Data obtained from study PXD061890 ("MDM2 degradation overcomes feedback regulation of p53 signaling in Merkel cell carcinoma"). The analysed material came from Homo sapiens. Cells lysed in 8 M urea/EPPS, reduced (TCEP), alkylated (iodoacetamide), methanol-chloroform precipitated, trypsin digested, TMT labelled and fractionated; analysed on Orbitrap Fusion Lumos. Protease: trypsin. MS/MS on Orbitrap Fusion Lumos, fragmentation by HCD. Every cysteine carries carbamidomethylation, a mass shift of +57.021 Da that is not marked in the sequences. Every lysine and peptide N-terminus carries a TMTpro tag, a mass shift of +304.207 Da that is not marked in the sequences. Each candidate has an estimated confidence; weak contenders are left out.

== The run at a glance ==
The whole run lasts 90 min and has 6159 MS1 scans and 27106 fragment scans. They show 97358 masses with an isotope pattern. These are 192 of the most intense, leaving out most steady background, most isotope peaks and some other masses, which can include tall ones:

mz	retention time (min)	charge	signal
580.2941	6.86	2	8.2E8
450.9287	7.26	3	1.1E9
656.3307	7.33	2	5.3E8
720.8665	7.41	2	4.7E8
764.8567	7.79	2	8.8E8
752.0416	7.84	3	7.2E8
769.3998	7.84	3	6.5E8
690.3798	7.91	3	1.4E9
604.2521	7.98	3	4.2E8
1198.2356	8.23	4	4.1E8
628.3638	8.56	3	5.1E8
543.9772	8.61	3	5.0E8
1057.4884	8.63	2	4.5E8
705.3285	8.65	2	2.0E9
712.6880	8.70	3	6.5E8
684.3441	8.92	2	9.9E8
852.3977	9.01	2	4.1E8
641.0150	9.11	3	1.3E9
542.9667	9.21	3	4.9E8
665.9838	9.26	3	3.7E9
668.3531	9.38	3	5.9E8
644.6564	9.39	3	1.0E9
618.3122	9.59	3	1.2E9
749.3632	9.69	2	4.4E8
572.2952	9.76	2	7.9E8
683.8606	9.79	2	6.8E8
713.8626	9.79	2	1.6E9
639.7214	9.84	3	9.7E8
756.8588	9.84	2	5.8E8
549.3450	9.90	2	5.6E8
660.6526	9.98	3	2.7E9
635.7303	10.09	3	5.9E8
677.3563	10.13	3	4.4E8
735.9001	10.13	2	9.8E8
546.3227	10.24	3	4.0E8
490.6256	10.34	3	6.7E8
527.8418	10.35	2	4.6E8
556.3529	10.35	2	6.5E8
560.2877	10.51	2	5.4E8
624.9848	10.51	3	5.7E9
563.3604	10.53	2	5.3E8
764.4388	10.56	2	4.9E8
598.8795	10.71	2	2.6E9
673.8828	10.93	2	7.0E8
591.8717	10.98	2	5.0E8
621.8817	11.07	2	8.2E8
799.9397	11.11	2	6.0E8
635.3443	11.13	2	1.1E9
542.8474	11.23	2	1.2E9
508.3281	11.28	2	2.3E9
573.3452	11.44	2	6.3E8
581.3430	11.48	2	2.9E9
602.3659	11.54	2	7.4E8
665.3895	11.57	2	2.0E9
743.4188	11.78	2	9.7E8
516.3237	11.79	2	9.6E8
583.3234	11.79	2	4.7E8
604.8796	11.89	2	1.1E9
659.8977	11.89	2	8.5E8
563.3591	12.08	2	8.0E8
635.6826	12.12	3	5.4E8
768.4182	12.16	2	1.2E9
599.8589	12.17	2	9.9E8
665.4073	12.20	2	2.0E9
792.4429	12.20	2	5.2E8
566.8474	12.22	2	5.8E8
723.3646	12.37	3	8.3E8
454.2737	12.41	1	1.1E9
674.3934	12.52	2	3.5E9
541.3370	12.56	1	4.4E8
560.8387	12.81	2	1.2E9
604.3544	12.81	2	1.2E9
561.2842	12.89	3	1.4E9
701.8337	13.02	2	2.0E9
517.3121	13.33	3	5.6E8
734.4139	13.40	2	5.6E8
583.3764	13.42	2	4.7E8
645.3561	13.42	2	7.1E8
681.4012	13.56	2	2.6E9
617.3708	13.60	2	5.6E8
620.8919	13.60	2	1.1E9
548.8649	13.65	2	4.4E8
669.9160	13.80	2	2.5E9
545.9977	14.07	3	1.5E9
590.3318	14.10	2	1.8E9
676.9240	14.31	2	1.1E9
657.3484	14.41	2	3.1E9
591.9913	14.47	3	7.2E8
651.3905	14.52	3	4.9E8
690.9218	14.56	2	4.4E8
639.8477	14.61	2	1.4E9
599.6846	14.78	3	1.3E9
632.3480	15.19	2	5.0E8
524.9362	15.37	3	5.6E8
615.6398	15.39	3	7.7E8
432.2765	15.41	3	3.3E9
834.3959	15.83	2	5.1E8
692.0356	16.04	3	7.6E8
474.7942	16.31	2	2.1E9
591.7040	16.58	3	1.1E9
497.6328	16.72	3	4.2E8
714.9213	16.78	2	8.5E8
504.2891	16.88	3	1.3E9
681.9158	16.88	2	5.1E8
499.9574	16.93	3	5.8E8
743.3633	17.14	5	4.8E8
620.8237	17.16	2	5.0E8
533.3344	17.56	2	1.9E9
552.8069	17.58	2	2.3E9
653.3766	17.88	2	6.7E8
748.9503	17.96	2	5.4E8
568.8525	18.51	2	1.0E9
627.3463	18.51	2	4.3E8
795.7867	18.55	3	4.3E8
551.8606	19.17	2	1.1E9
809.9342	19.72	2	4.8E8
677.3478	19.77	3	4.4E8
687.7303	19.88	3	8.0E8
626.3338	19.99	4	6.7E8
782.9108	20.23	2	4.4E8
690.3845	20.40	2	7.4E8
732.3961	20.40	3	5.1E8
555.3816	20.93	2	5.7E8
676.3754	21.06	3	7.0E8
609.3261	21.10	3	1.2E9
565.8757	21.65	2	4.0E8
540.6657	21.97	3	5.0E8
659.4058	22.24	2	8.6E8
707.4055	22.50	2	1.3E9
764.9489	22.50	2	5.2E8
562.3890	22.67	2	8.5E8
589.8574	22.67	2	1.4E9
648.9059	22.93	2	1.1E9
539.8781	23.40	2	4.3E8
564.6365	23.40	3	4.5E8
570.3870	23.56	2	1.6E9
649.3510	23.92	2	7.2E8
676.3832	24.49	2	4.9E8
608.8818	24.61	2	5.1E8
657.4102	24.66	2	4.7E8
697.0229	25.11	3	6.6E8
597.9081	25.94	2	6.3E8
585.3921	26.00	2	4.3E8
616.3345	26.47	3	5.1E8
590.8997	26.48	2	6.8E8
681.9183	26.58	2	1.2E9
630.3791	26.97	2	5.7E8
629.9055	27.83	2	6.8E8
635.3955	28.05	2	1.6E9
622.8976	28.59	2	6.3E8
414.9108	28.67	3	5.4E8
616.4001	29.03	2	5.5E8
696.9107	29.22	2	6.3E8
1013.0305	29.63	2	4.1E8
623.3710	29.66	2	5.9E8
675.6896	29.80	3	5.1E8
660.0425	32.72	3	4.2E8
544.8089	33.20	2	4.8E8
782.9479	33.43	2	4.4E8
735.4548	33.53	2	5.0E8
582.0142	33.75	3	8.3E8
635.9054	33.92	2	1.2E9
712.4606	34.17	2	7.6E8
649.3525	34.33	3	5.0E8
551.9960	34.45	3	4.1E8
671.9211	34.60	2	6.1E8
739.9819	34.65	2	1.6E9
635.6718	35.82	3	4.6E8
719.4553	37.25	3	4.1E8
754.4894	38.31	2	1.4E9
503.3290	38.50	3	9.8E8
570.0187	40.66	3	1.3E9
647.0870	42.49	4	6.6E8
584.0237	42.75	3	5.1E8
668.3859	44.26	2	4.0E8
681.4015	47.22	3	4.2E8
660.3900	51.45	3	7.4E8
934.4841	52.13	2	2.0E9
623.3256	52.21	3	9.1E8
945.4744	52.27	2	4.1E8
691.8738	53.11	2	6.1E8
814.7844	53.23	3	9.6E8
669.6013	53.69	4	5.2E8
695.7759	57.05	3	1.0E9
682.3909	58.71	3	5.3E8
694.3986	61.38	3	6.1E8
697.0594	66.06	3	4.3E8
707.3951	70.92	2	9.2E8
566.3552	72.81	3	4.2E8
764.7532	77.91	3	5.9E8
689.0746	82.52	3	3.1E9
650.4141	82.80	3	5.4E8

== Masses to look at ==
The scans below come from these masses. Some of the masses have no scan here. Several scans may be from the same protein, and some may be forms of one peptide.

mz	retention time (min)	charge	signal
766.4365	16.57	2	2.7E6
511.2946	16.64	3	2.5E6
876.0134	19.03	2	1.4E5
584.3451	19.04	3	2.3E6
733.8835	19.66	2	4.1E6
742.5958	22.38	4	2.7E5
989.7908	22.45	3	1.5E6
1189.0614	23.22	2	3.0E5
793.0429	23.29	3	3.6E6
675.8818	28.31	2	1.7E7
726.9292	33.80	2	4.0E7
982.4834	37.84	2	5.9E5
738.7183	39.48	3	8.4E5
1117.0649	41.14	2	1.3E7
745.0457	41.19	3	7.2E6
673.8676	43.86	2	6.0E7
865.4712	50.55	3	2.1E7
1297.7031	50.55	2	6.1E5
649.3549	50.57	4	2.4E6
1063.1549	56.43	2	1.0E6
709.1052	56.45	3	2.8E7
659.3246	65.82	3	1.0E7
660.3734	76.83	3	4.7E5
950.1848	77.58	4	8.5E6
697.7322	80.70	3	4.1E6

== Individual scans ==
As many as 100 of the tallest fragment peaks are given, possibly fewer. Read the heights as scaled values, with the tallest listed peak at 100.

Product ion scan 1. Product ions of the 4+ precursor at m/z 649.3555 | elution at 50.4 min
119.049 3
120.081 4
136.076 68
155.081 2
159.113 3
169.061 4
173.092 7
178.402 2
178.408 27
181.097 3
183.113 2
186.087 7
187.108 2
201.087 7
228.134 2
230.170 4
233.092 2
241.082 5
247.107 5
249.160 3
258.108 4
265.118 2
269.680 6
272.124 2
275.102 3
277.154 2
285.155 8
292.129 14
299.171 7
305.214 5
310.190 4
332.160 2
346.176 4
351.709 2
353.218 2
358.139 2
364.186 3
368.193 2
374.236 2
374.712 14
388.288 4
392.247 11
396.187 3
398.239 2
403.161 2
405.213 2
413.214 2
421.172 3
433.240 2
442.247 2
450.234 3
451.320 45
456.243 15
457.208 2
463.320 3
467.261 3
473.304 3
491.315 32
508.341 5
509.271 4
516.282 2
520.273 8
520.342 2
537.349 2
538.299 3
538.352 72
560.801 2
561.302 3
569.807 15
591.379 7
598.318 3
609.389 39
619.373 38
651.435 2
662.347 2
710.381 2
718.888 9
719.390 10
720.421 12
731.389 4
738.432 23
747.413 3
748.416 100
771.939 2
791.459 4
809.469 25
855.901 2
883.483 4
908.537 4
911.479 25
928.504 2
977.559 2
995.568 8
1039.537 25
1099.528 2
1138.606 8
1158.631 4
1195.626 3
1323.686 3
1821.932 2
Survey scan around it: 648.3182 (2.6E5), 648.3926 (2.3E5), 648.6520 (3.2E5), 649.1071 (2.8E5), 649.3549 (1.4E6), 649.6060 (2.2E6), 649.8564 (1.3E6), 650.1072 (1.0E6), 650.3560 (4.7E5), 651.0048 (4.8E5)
Fragment assignments: 451.32 = y1, 538.35 = y2, 269.68 = y2(2+), 609.39 = y3, 738.43 = y4, 809.47 = y5, 908.54 = y6, 995.57 = y7, 1158.63 = y8, 392.25 = b1, 491.32 = b2, 619.37 = b3, 748.42 = b4, 911.48 = b5, 1039.54 = b6, 1138.61 = b7, 1195.63 = b8, 1323.69 = b9, 520.34 = y2-18, 720.42 = y4-18, 791.46 = y5-18, 977.56 = y7-18, 473.30 = b2-18, 731.39 = b4-17, 463.32 = a2, 591.38 = a3, 883.48 = a5, 159.11 = int SV-28, 173.09 = int AE-28, 186.09 = int GQ, 187.11 = int SV, 201.09 = int AE, 228.13 = int VQ, 249.16 = int LY-28, 258.11 = int QE, 272.12 = int AEA, 277.15 = int LY, 285.16 = int QVG, 292.13 = int YQ, 299.17 = int GQL, 346.18 = int LYS-18, 364.19 = int LYS, 398.24 = int VGQL, 403.16 = int QEY-18, 405.21 = int QLY, 413.21 = int QVGQ, 421.17 = int QEY, 136.08 = Imm-Y, 305.21 = whole tag
Sequence: SVQEYQVGQLYSVAEASK (prob. 99%)
Protein: Phosphatidylinositol transfer protein beta isoform (PITPNB, P48739)

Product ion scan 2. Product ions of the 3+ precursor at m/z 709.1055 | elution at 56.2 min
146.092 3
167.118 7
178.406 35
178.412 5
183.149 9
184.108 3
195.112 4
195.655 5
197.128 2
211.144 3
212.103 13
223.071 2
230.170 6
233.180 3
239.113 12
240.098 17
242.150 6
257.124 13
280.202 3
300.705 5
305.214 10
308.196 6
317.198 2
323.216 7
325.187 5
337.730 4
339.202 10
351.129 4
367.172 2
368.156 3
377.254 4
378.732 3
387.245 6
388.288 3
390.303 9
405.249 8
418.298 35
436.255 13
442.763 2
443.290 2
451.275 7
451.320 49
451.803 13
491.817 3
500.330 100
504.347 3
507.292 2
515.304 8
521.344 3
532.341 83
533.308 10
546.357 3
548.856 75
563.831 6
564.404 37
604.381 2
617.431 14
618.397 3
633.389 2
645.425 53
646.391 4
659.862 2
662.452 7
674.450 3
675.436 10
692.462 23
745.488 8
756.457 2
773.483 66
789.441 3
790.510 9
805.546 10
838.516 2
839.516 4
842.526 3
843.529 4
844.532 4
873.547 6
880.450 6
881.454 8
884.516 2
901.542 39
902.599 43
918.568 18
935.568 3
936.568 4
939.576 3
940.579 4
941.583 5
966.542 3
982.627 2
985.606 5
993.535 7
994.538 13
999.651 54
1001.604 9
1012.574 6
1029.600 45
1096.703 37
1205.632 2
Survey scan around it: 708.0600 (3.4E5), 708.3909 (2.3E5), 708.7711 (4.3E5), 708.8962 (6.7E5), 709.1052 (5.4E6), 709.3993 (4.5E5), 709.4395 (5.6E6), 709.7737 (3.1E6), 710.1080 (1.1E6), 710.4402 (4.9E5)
Fragment assignments: 451.32 = y1, 564.40 = y2, 692.46 = y3, 805.55 = y4, 902.60 = y5, 451.80 = y5(2+), 999.65 = y6, 500.33 = y6(2+), 1096.70 = y7, 548.86 = y7(2+), 418.30 = b1, 532.34 = b2, 645.43 = b3, 773.48 = b4, 901.54 = b5, 1029.60 = b6, 674.45 = y3-18, 675.44 = y3-17, 443.29 = y5-17(2+), 982.63 = y6-17, 491.82 = y6-17(2+), 756.46 = b4-17, 884.52 = b5-17, 1012.57 = b6-17, 390.30 = a1, 504.35 = a2, 617.43 = a3, 745.49 = a4, 873.55 = a5, 1001.60 = a6, 167.12 = int PP-28, 183.15 = int PL-28, 195.11 = int PP, 211.14 = int PL, 242.15 = int LQ, 257.12 = int QQ, 308.20 = int PPL, 339.20 = int PLQ, 405.25 = int PPPL, 436.26 = int PPLQ, 533.31 = int PPPLQ, 646.39 = int PPPLQI, 305.21 = whole tag
Sequence: INLQQQPPPLQIK (prob. 99%)
Protein: TOX high mobility group box family member 4 (TOX4, O94842)

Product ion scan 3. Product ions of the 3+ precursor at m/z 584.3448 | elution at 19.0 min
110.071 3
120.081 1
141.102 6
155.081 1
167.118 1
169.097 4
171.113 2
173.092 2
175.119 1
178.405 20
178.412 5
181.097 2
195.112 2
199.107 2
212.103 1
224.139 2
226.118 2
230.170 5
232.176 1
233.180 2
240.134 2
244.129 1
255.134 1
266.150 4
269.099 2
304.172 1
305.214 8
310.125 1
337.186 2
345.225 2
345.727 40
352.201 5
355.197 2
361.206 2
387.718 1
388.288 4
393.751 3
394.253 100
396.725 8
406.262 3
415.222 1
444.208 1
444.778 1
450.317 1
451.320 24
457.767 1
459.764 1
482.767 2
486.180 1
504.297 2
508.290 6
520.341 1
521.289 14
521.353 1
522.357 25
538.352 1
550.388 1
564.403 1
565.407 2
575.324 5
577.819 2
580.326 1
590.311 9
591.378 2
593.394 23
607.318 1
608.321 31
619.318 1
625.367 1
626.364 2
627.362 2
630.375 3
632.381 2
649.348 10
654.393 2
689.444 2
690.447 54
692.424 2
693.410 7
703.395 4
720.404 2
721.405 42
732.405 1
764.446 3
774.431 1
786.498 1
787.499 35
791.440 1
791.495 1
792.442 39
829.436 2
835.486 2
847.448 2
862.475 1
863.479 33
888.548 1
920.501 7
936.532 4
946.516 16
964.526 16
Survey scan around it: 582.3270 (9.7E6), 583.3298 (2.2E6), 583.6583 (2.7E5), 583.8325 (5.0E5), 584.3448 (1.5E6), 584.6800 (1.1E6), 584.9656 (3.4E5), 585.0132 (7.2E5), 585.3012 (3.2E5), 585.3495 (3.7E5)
Fragment assignments: 451.32 = y1, 522.36 = y2, 593.39 = y3, 690.45 = y4, 345.73 = y4(2+), 787.50 = y5, 394.25 = y5(2+), 888.55 = y6, 444.78 = y6(2+), 406.26 = b1, 521.29 = b2, 608.32 = b3, 721.41 = b4, 792.44 = b5, 863.48 = b6, 964.53 = b7, 590.31 = b3-18, 703.40 = b4-18, 774.43 = b5-18, 946.52 = b7-18, 580.33 = a3, 693.41 = a4, 764.45 = a5, 835.49 = a6, 936.53 = a7, 141.10 = int PA-28, 155.08 = int AT-18, 167.12 = int PP-28, 169.10 = int PA, 171.11 = int TP-28, 173.09 = int AT, 181.10 = int TP-18, 195.11 = int PP, 199.11 = int TP, 226.12 = int AAT-18, 240.13 = int PAA, 244.13 = int AAT, 266.15 = int PPA, 337.19 = int PPAA, 305.21 = whole tag
Sequence: TDSLAATPPAAK (prob. 99%)
Protein: Insulin receptor substrate 2 (IRS2, Q9Y4H2)

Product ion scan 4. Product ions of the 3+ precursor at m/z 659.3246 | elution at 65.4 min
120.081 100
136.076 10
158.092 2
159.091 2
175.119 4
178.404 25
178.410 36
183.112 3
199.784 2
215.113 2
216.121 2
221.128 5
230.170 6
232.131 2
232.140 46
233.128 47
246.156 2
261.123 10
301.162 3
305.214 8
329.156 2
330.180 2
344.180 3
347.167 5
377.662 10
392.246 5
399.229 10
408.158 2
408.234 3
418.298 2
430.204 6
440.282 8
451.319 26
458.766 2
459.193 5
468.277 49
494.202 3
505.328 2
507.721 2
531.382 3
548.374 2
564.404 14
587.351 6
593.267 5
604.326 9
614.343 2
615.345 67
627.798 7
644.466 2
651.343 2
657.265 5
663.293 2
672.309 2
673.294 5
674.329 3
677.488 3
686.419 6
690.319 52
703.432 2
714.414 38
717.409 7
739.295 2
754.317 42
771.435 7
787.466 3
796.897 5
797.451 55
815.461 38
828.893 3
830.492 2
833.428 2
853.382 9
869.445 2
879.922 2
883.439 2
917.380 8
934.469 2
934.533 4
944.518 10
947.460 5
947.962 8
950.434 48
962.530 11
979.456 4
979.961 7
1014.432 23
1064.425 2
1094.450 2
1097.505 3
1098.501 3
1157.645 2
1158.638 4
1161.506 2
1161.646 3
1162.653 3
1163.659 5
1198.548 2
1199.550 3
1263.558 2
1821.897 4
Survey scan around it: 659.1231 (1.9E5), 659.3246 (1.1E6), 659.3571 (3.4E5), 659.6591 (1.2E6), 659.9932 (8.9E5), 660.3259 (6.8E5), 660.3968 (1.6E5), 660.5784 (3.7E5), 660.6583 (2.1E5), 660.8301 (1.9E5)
Fragment assignments: -
Sequence: unknown

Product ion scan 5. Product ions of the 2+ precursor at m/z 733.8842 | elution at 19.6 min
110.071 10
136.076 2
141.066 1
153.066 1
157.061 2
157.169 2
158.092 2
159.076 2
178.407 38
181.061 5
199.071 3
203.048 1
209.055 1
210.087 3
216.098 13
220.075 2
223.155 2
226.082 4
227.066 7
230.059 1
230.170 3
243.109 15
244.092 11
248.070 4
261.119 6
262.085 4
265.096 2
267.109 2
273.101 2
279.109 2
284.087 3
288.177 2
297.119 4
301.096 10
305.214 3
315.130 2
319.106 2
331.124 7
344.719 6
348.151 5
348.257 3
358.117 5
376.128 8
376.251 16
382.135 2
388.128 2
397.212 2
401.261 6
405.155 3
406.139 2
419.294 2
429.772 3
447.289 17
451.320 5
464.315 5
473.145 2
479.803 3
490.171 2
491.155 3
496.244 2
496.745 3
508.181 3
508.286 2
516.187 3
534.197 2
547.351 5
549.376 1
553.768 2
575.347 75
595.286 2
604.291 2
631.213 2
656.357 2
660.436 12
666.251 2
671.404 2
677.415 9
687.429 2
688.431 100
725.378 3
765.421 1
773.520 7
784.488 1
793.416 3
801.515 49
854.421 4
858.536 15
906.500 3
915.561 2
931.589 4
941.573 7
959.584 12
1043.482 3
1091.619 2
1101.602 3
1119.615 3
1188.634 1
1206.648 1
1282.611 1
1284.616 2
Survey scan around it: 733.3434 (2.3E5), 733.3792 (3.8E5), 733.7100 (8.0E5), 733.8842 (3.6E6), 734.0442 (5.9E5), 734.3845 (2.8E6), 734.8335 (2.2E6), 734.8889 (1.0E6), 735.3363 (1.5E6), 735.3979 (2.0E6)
Fragment assignments: 261.12 = y2, 348.15 = y3, 508.18 = y4, 666.25 = y6, 376.25 = b1, 447.29 = b2, 575.35 = b3, 688.43 = b4, 801.52 = b5, 858.54 = b6, 959.58 = b7, 1119.62 = b8, 1206.65 = b9, 243.11 = y2-18, 244.09 = y2-17, 331.12 = y3-17, 490.17 = y4-18, 491.16 = y4-17, 671.40 = b4-17, 784.49 = b5-17, 941.57 = b7-18, 1101.60 = b8-18, 1188.63 = b9-18, 348.26 = a1, 419.29 = a2, 547.35 = a3, 660.44 = a4, 773.52 = a5, 931.59 = a7, 1091.62 = a8, 141.07 = int GT-18, 159.08 = int GT, 216.10 = int SQ, 220.08 = int CS-28, 230.06 = int CS-18, 248.07 = int CS, 262.09 = int TC, 301.10 = int GTC-18, 319.11 = int GTC, 358.12 = int CSQ-18, 376.13 = int CSQ, 406.14 = int GTCS, 305.21 = whole tag
Sequence: AAQLIGTCSQN (prob. 99%)
Protein: Hsp70-binding protein 1 (HSPBP1, Q9NZL4)

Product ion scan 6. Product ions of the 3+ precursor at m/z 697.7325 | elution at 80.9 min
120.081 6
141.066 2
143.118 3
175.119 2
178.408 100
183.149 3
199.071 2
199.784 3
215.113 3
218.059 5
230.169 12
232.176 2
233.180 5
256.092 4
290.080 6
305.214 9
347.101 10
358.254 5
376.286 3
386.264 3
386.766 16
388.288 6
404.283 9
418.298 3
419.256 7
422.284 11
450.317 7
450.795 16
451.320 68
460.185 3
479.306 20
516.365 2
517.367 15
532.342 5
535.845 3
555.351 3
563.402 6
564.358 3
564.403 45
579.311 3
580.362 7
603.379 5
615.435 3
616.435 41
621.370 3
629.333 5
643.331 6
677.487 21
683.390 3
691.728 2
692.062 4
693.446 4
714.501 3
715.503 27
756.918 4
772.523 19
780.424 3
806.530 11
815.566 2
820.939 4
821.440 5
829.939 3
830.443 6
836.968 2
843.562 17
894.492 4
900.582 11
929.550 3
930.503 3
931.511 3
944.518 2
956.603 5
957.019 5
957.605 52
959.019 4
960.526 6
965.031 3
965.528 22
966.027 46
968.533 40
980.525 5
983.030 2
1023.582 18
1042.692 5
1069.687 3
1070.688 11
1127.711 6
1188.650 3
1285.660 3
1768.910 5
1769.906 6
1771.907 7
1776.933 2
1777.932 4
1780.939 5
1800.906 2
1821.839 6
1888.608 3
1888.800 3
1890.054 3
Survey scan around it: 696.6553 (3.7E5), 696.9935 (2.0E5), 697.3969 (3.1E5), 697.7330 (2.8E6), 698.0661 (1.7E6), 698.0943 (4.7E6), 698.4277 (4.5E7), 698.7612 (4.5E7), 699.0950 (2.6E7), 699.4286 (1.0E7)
Fragment assignments: 451.32 = y1, 580.36 = y2, 693.45 = y3, 806.53 = y4, 780.42 = y11(2+), 836.97 = y12(2+), 419.26 = b1, 532.34 = b2, 603.38 = b3, 1285.66 = b9, 691.73 = prec-18(3+), 692.06 = prec-17(3+), 305.21 = whole tag
Sequence: NLATTVTEEILEK + a sodium ion in place of a proton (+21.982 Da) (site open) (prob. 40%)
Protein: Heterogeneous nuclear ribonucleoprotein R (HNRNPR, O43390), if the peptide is right

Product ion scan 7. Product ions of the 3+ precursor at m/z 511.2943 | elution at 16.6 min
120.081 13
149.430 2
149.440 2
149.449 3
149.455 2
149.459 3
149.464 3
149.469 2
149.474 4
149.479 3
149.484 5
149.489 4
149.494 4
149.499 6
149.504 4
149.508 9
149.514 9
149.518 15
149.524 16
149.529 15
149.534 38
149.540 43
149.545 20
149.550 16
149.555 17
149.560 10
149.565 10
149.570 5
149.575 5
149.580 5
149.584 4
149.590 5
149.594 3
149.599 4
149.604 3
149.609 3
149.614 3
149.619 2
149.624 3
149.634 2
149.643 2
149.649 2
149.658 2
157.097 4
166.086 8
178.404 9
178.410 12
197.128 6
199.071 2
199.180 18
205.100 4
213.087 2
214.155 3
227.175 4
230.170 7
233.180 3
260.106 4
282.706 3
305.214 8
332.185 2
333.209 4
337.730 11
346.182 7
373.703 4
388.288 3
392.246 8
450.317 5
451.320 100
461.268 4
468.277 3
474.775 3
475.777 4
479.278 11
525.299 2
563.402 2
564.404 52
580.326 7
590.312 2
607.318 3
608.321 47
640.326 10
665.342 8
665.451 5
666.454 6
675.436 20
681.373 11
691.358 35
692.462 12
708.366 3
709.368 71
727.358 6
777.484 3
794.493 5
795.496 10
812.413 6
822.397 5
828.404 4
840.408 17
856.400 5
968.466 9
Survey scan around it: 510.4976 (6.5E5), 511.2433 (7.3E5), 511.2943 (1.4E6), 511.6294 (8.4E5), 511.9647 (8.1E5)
Fragment assignments: 451.32 = y1, 564.40 = y2, 282.71 = y2(2+), 692.46 = y3, 392.25 = b1, 479.28 = b2, 608.32 = b3, 709.37 = b4, 840.41 = b5, 968.47 = b6, 675.44 = y3-17, 461.27 = b2-18, 590.31 = b3-18, 691.36 = b4-18, 822.40 = b5-18, 580.33 = a3, 681.37 = a4, 812.41 = a5, 260.11 = int MQ, 305.21 = whole tag
Sequence: SSETMQLK (prob. 99%)
Protein: Y+L amino acid transporter 2 (SLC7A6, Q92536)

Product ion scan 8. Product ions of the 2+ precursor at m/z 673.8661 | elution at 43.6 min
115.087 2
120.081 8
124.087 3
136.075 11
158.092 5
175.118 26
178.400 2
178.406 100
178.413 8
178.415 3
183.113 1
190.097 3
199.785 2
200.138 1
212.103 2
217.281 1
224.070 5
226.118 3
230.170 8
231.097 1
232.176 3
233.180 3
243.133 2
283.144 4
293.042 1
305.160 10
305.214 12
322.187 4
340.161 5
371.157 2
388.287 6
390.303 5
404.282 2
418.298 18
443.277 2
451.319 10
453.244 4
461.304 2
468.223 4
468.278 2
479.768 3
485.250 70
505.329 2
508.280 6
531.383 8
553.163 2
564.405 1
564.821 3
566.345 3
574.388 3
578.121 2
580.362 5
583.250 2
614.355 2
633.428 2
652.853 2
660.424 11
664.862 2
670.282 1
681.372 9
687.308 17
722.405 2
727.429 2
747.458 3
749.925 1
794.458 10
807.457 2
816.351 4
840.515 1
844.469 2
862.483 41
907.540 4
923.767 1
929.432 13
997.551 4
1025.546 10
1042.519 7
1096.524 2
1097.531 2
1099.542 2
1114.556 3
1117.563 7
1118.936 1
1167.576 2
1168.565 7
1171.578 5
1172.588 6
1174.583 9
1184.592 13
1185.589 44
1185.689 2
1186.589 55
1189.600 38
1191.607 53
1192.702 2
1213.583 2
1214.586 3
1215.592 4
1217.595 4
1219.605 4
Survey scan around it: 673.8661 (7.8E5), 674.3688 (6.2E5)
Fragment assignments: 175.12 = y1, 322.19 = y2, 485.25 = y3, 687.31 = y5, 816.35 = y6, 929.43 = y7, 418.30 = b1, 531.38 = b2, 660.42 = b3, 747.46 = b4, 862.48 = b5, 1025.55 = b6, 158.09 = y1-17, 305.16 = y2-17, 468.22 = y3-17, 583.25 = y4-17, 670.28 = y5-17, 844.47 = b5-18, 390.30 = a1, 997.55 = a6, 664.86 = prec-18(2+), 120.08 = Imm-F, 136.08 = Imm-Y, 305.21 = whole tag
Sequence: LLESDYFR (prob. 99%)
Protein: ERO1-like protein alpha (ERO1A, Q96HE7)

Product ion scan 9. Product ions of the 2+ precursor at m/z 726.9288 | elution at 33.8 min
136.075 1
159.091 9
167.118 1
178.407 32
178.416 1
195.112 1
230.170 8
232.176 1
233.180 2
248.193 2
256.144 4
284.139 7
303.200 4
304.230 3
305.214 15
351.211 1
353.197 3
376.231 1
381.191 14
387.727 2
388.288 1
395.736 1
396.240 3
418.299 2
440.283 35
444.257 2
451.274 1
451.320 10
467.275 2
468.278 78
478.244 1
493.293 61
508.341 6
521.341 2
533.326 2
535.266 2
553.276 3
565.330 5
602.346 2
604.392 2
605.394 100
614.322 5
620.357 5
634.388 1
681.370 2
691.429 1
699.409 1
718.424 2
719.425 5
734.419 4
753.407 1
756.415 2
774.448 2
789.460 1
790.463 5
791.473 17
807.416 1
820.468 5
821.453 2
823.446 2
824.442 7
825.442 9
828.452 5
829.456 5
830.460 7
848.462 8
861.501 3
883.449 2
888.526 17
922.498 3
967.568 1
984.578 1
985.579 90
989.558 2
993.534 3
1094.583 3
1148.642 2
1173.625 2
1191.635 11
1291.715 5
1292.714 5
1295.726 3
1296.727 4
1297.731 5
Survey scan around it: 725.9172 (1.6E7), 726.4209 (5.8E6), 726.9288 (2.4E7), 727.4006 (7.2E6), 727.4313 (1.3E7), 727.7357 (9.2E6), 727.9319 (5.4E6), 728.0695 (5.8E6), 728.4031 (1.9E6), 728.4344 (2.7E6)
Fragment assignments: 451.32 = y1, 508.34 = y2, 605.39 = y3, 791.47 = y4, 396.24 = y4(2+), 888.53 = y5, 985.58 = y6, 493.29 = y6(2+), 468.28 = b1, 565.33 = b2, 848.46 = b4, 774.45 = y4-17, 387.73 = y4-17(2+), 440.28 = a1, 634.39 = a3, 820.47 = a4, 167.12 = int PP-28, 195.11 = int PP, 256.14 = int PW-28, 284.14 = int PW, 381.19 = int PPW, 478.24 = int PPWP, 535.27 = int PPWPG, 136.08 = Imm-Y, 159.09 = Imm-W, 305.21 = whole tag
Sequence: YPPWPGK (prob. 99%)
Protein: Cytokine-like nuclear factor N-PAC (GLYR1, Q49A26)

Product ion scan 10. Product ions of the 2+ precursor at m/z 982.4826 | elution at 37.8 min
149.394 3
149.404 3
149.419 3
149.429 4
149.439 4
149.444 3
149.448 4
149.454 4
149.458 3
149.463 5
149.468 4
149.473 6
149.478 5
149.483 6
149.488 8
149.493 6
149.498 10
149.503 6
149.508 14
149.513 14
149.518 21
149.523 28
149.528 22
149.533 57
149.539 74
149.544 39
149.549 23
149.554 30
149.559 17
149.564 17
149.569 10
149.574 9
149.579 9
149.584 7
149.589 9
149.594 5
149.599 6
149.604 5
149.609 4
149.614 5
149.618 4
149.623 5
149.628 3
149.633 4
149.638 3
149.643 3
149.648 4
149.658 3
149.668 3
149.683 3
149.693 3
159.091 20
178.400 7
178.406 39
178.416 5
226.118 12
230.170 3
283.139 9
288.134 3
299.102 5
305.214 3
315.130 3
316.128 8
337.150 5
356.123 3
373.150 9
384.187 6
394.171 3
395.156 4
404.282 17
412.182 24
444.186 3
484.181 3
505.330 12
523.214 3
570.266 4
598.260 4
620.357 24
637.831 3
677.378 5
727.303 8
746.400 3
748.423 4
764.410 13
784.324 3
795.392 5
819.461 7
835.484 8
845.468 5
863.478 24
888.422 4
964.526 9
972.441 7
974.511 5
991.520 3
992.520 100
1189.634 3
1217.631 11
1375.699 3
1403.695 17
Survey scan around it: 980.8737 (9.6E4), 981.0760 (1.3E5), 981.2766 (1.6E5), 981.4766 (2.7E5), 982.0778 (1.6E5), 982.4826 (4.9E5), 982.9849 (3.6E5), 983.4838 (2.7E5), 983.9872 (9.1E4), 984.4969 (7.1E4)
Fragment assignments: 972.44 = y9, 404.28 = b1, 505.33 = b2, 620.36 = b3, 677.38 = b4, 764.41 = b5, 863.48 = b6, 992.52 = b7, 1217.63 = b9, 1403.70 = b11, 746.40 = b5-18, 845.47 = b6-18, 974.51 = b7-18, 835.48 = a6, 964.53 = a7, 1189.63 = a9, 1375.70 = a11, 283.14 = int PQG, 315.13 = int QGE, 373.15 = int GEW, 412.18 = int EPQG, 444.19 = int WEGA, 598.26 = int PQGEW, 727.30 = int PQGEWE, 159.09 = Imm-W, 305.21 = whole tag
Sequence: VTN(deam)GSVEPQGEWEGAV (prob. 99%)
Protein: Protein GPR107 (GPR107, Q5VW38)

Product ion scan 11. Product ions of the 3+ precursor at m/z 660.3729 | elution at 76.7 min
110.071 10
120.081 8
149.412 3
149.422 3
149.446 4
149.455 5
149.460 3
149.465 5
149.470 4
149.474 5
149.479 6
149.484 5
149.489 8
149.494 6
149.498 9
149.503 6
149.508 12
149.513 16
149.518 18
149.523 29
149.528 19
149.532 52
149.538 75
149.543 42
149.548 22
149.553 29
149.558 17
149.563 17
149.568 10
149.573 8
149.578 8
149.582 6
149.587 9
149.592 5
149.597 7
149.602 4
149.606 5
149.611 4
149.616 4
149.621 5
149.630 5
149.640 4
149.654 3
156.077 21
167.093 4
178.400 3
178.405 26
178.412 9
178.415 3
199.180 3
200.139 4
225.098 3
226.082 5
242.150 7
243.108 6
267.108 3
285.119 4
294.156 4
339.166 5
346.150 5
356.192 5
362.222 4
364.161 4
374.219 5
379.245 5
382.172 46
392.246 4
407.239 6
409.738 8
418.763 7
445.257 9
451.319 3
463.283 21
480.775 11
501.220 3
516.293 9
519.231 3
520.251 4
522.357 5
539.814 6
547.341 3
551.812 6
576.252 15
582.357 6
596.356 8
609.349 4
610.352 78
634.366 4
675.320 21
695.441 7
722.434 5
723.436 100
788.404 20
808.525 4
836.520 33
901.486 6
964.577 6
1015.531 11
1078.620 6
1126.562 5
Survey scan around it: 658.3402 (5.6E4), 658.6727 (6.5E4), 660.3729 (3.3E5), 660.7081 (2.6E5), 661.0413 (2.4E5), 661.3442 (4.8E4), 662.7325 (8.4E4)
Fragment assignments: 156.08 = y1, 285.12 = y2, 382.17 = y3, 519.23 = y4, 576.25 = y5, 675.32 = y6, 788.40 = y7, 901.49 = y8, 1015.53 = y9, 392.25 = b1, 463.28 = b2, 610.35 = b3, 723.44 = b4, 836.52 = b5, 964.58 = b6, 1078.62 = b7, 267.11 = y2-18, 364.16 = y3-18, 501.22 = y4-18, 1126.56 = y10-17, 582.36 = a3, 695.44 = a4, 808.53 = a5, 294.16 = int VGH, 356.19 = int LQN, 407.24 = int LVGH, 110.07 = Imm-H, 120.08 = Imm-F
Sequence: SAFLLQNLLVGHPEH (prob. 99%)
Protein: Hsp70-binding protein 1 (HSPBP1, Q9NZL4)

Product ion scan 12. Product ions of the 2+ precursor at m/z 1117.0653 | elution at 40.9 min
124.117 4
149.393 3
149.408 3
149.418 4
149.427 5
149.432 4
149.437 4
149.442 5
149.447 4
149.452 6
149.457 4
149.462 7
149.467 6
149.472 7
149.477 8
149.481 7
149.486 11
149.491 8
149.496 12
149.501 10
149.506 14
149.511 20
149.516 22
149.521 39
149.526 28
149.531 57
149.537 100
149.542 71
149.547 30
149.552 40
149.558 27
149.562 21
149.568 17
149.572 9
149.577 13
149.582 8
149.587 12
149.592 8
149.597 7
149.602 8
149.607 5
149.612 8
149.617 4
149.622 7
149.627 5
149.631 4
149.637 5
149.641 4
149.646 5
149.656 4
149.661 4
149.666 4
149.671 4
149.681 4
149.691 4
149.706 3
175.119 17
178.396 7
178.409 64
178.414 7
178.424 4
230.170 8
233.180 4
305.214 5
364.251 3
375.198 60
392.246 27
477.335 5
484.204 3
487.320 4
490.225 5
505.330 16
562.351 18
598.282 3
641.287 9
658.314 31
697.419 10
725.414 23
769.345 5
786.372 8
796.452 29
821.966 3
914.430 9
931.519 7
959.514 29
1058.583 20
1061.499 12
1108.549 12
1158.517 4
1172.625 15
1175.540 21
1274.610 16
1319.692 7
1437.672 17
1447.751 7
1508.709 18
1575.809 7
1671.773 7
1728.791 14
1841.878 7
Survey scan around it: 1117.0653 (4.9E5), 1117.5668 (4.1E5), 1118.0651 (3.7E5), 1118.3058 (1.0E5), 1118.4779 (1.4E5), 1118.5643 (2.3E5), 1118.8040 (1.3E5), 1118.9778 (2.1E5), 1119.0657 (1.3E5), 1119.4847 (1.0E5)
Fragment assignments: 175.12 = y1, 375.20 = y3, 490.23 = y4, 658.31 = y6, 786.37 = y7, 914.43 = y8, 1061.50 = y9, 1175.54 = y10, 1274.61 = y11, 1437.67 = y12, 1508.71 = y13, 1671.77 = y14, 1728.79 = y15, 1841.88 = y16, 392.25 = b1, 505.33 = b2, 562.35 = b3, 725.41 = b4, 796.45 = b5, 959.51 = b6, 1058.58 = b7, 1172.63 = b8, 1319.69 = b9, 1447.75 = b10, 1575.81 = b11, 641.29 = y6-17, 769.35 = y7-17, 1158.52 = y10-17, 487.32 = b2-18, 364.25 = a1, 477.34 = a2, 697.42 = a4, 931.52 = a6, 1108.55 = prec-17(2+), 484.20 = int PADAE, 305.21 = whole tag
Sequence: SLGYAYVNFQQPADAER (prob. 99%)
Protein: Polyadenylate-binding protein 1 (PABPC1, P11940) (or a close relative)

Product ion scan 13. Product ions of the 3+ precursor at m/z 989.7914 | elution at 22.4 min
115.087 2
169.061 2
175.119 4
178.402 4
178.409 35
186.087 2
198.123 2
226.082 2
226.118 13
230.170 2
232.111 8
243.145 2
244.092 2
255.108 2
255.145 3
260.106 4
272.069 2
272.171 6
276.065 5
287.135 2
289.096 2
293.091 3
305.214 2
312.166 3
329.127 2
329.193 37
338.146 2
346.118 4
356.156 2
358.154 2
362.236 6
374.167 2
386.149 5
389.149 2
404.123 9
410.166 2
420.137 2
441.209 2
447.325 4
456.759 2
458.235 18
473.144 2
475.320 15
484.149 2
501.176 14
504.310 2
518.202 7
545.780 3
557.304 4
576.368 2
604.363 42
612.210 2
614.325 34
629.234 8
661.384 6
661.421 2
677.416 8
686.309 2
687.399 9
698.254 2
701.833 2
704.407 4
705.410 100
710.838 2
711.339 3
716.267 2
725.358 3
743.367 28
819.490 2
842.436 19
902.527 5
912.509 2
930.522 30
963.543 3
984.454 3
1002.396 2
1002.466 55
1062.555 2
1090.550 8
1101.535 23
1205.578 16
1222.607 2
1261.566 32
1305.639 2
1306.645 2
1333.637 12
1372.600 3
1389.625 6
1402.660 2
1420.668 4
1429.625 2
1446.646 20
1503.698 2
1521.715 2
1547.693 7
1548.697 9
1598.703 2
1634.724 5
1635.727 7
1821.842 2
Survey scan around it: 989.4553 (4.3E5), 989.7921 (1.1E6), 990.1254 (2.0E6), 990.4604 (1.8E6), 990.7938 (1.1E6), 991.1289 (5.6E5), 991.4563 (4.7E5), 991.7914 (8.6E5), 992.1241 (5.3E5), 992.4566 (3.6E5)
Fragment assignments: 175.12 = y1, 272.17 = y2, 329.19 = y3, 458.24 = y4, 557.30 = y5, 614.33 = y6, 743.37 = y7, 842.44 = y8, 1002.47 = y9, 1101.54 = y10, 1261.57 = y11, 1389.63 = y12, 1446.65 = y13, 1547.69 = y14, 1634.72 = y15, 362.24 = b1, 475.32 = b2, 604.36 = b3, 705.41 = b4, 930.52 = b6, 1090.55 = b7, 1205.58 = b8, 1333.64 = b9, 1420.67 = b10, 1521.72 = b11, 255.15 = y2-17, 312.17 = y3-17, 441.21 = y4-17, 725.36 = y7-18, 984.45 = y9-18, 1372.60 = y12-17, 686.31 = y12-18(2+), 1429.63 = y13-17, 687.40 = b4-18, 912.51 = b6-18, 1402.66 = b10-18, 1503.70 = b11-18, 447.33 = a2, 576.37 = a3, 677.42 = a4, 902.53 = a6, 1062.56 = a7, 1305.64 = a9, 186.09 = int GQ, 198.12 = int PQ-28, 226.12 = int PQ, 232.11 = int CV-28, 244.09 = int DQ, 260.11 = int CV, 276.07 = int CD, 287.14 = int TGQ, 289.10 = int QC, 346.12 = int GQC, 374.17 = int QSTG, 386.15 = int PQC, 389.15 = int CVE, 404.12 = int QCD, 420.14 = int CVC, 501.18 = int PQCD, 629.23 = int PQCDQ, 716.27 = int PQCDQS, 305.21 = whole tag, 1306.65 = a9 iso1, 1548.70 = y14 iso1, 1635.73 = y15 iso1
Sequence: GIETPQCDQSTGQCVCVEGVEGPR (prob. 99%)
Protein: Laminin subunit beta-1 (LAMB1, P07942)

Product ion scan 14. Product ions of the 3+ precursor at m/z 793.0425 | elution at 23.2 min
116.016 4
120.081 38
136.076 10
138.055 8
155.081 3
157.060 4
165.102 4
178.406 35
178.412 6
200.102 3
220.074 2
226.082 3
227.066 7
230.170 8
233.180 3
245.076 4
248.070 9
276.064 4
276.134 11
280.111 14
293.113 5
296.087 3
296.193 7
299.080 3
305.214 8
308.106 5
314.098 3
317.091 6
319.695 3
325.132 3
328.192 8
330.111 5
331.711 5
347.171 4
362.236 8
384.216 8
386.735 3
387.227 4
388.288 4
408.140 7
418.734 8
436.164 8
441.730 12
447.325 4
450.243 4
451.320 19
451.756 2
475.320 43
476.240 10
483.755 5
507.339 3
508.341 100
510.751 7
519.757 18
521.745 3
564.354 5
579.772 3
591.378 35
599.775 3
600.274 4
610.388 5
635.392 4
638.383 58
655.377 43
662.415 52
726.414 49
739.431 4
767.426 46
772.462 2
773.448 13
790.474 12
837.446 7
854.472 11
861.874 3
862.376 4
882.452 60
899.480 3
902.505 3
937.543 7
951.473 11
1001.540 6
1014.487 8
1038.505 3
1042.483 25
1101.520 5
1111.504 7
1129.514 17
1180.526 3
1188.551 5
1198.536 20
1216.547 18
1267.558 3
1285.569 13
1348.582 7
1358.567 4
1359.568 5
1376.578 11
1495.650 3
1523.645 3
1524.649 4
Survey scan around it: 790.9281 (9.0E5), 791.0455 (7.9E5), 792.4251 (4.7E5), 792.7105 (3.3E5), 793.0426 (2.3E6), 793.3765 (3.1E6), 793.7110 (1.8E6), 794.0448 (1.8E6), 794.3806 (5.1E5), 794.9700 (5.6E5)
Fragment assignments: 451.32 = y1, 508.34 = y2, 655.38 = y3, 328.19 = y3(2+), 726.41 = y4, 854.47 = y5, 1001.54 = y6, 362.24 = b1, 475.32 = b2, 638.38 = b3, 767.43 = b4, 882.45 = b5, 1042.48 = b6, 1129.51 = b7, 1216.55 = b8, 1376.58 = b9, 1523.65 = b10, 591.38 = y3-64, 296.19 = y3-64(2+), 662.42 = y4-64, 790.47 = y5-64, 837.45 = y5-17, 937.54 = y6-64, 1111.50 = b7-18, 1198.54 = b8-18, 1358.57 = b9-18, 447.33 = a2, 610.39 = a3, 739.43 = a4, 1014.49 = a6, 1101.52 = a7, 1188.55 = a8, 1348.58 = a9, 1495.65 = a10, 200.10 = int QA, 220.07 = int CS-28, 227.07 = int ED-18, 245.08 = int ED, 248.07 = int CS, 276.06 = int DC, 276.13 = int FQ, 280.11 = int CF-28, 293.11 = int YE, 308.11 = int CF, 347.17 = int FQA, 408.14 = int YED, 436.16 = int CFQ, 120.08 = Imm-F, 136.08 = Imm-Y, 305.21 = whole tag, 1359.57 = b9-18 iso1, 1524.65 = b10 iso1
Sequence: GLYEDCSSCFQAM(ox)GK (prob. 99%)
Protein: Cytokine-like nuclear factor N-PAC (GLYR1, Q49A26)

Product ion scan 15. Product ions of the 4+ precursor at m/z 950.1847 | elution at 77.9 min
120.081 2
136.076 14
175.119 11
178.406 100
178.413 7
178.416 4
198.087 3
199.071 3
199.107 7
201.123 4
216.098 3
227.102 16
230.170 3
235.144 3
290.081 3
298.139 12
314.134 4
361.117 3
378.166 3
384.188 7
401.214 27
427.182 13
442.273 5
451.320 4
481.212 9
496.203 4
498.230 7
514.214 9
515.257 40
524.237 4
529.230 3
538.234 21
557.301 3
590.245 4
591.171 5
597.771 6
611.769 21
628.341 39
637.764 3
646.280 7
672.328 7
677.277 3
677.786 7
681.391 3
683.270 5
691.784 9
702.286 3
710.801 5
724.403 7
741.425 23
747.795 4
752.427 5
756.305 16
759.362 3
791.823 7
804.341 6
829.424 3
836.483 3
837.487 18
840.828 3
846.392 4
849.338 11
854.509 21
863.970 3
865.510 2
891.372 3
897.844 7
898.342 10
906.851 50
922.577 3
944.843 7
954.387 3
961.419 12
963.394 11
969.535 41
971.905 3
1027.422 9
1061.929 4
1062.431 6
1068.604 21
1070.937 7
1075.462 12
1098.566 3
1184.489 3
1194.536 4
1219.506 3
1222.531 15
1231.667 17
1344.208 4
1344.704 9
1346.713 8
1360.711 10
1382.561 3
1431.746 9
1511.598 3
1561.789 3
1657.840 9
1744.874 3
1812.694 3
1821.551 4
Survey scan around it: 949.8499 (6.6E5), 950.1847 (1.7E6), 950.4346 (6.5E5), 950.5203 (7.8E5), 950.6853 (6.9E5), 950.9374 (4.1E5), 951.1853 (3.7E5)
Fragment assignments: 175.12 = y1, 401.21 = y3, 515.26 = y4, 628.34 = y5, 741.43 = y6, 854.51 = y7, 969.54 = y8, 1068.60 = y9, 1231.67 = y10, 1360.71 = y11, 1431.75 = y12, 1657.84 = y14, 829.42 = y14(2+), 1744.87 = y15, 442.27 = b1, 557.30 = b2, 672.33 = b3, 759.36 = b4, 846.39 = b5, 961.42 = b6, 481.21 = b6(2+), 1075.46 = b7, 538.23 = b7(2+), 1222.53 = b8, 611.77 = b8(2+), 1382.56 = b9, 691.78 = b9(2+), 1511.60 = b10, 756.31 = b10(2+), 791.82 = b11(2+), 849.34 = b12(2+), 1812.69 = b13, 906.85 = b13(2+), 963.39 = b14(2+), 1027.42 = b15(2+), 1070.94 = b16(2+), 1219.51 = b19(2+), 384.19 = y3-17, 498.23 = y4-17, 724.40 = y6-17, 837.49 = y7-17, 529.23 = b7-18(2+), 683.27 = b9-17(2+), 747.80 = b10-17(2+), 840.83 = b12-17(2+), 897.84 = b13-18(2+), 898.34 = b13-17(2+), 954.39 = b14-18(2+), 1061.93 = b16-18(2+), 1062.43 = b16-17(2+), 1194.54 = a8, 198.09 = int QS-18, 199.11 = int PE-28, 216.10 = int QS, 227.10 = int PE, 290.08 = int CE, 298.14 = int PEA, 314.13 = int SPE, 361.12 = int CEA, 378.17 = int YVD, 427.18 = int PEAE, 590.25 = int PEAEY, 120.08 = Imm-F, 136.08 = Imm-Y
Sequence: HDDSSDNFCEADDIQSPEAEYVDLLLNPER (prob. 99%)
Protein: ERO1-like protein alpha (ERO1A, Q96HE7)

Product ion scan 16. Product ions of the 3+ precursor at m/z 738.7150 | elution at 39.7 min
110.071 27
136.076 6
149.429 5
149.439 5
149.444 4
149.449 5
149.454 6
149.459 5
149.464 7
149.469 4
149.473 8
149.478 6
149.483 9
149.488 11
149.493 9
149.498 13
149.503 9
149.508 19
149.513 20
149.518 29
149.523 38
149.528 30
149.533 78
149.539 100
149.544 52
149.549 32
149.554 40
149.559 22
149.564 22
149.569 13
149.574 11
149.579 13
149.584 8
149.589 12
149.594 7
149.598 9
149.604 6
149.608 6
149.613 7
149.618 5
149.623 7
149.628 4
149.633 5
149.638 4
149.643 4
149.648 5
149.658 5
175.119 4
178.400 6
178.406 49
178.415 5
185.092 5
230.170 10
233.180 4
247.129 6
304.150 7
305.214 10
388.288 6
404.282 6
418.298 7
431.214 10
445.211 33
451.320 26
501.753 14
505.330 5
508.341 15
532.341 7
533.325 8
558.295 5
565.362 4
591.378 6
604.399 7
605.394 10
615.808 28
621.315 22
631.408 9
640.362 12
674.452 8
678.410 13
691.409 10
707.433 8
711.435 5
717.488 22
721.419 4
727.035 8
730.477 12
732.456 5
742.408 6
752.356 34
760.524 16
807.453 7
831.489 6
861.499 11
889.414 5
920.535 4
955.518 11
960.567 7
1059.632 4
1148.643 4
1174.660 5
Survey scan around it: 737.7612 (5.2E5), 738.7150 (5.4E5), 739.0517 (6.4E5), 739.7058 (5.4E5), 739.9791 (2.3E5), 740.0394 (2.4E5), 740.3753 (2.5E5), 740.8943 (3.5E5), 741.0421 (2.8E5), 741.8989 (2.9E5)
Fragment assignments: 451.32 = y1, 508.34 = y2, 742.41 = y4, 621.32 = b3, 752.36 = b4, 889.41 = b5, 445.21 = b5(2+), 501.75 = b6(2+), 558.30 = b7(2+), 615.81 = b8(2+), 591.38 = y3-64, 678.41 = y4-64, 807.45 = y5-64, 920.54 = y6-64, 1148.64 = y8-64, 110.07 = Imm-H, 305.21 = whole tag
Sequence: NSDMHLLDLESM(ox)GK (prob. 98%)
Protein: Rab GTPase-activating protein 1 (RABGAP1, Q9Y3P9)

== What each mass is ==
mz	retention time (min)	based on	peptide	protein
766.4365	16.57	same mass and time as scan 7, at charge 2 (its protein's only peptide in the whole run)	SSETMQLK	SLC7A6 (rests on one peptide)
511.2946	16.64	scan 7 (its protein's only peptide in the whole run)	SSETMQLK	SLC7A6 (rests on one peptide)
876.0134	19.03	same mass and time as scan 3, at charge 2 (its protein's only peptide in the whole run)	TDSLAATPPAAK	IRS2 (rests on one peptide)
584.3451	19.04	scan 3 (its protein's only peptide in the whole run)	TDSLAATPPAAK	IRS2 (rests on one peptide)
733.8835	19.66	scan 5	AAQLIGTCSQN	HSPBP1
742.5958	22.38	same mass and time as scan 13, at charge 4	GIETPQCDQSTGQCVCVEGVEGPR	LAMB1
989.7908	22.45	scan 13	GIETPQCDQSTGQCVCVEGVEGPR	LAMB1
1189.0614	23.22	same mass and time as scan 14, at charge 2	GLYEDCSSCFQAM(ox)GK	GLYR1
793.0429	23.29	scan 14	GLYEDCSSCFQAM(ox)GK	GLYR1
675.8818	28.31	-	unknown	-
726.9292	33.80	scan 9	YPPWPGK	GLYR1
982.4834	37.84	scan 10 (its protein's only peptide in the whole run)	VTN(deam)GSVEPQGEWEGAV	GPR107 (rests on one peptide)
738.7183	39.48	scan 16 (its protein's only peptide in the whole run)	NSDMHLLDLESM(ox)GK	RABGAP1 (rests on one peptide)
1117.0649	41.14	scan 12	SLGYAYVNFQQPADAER	PABPC1 (or a close relative)
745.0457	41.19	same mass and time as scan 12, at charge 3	SLGYAYVNFQQPADAER	PABPC1 (or a close relative)
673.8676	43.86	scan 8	LLESDYFR	ERO1A
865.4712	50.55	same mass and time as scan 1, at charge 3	SVQEYQVGQLYSVAEASK	PITPNB
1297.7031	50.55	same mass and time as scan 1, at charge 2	SVQEYQVGQLYSVAEASK	PITPNB
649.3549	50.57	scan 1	SVQEYQVGQLYSVAEASK	PITPNB
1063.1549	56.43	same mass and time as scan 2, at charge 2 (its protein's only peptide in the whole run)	INLQQQPPPLQIK	TOX4 (rests on one peptide)
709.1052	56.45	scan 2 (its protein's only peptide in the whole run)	INLQQQPPPLQIK	TOX4 (rests on one peptide)
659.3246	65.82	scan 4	unknown	-
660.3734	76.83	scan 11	SAFLLQNLLVGHPEH	HSPBP1
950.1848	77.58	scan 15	HDDSSDNFCEADDIQSPEAEYVDLLLNPER	ERO1A
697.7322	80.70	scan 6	NLATTVTEEILEK and a sodium ion in place of a proton (+21.982 Da), position not fixed by the fragments (only a guess)	HNRNPR, if the peptide is right

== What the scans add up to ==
- Scans 5 and 11: 2 peptides of Hsp70-binding protein 1 (HSPBP1, Q9NZL4). These scans cover residues 165-175 and 250-264 of its 359 residues.
- Scans 8 and 15: 2 peptides of ERO1-like protein alpha (ERO1A, Q96HE7). These scans cover residues 68-75 and 158-187 of its 468 residues.
- Scans 9 and 14: 2 peptides of Cytokine-like nuclear factor N-PAC (GLYR1, Q49A26). These scans cover residues 19-25 and 408-422 of its 553 residues.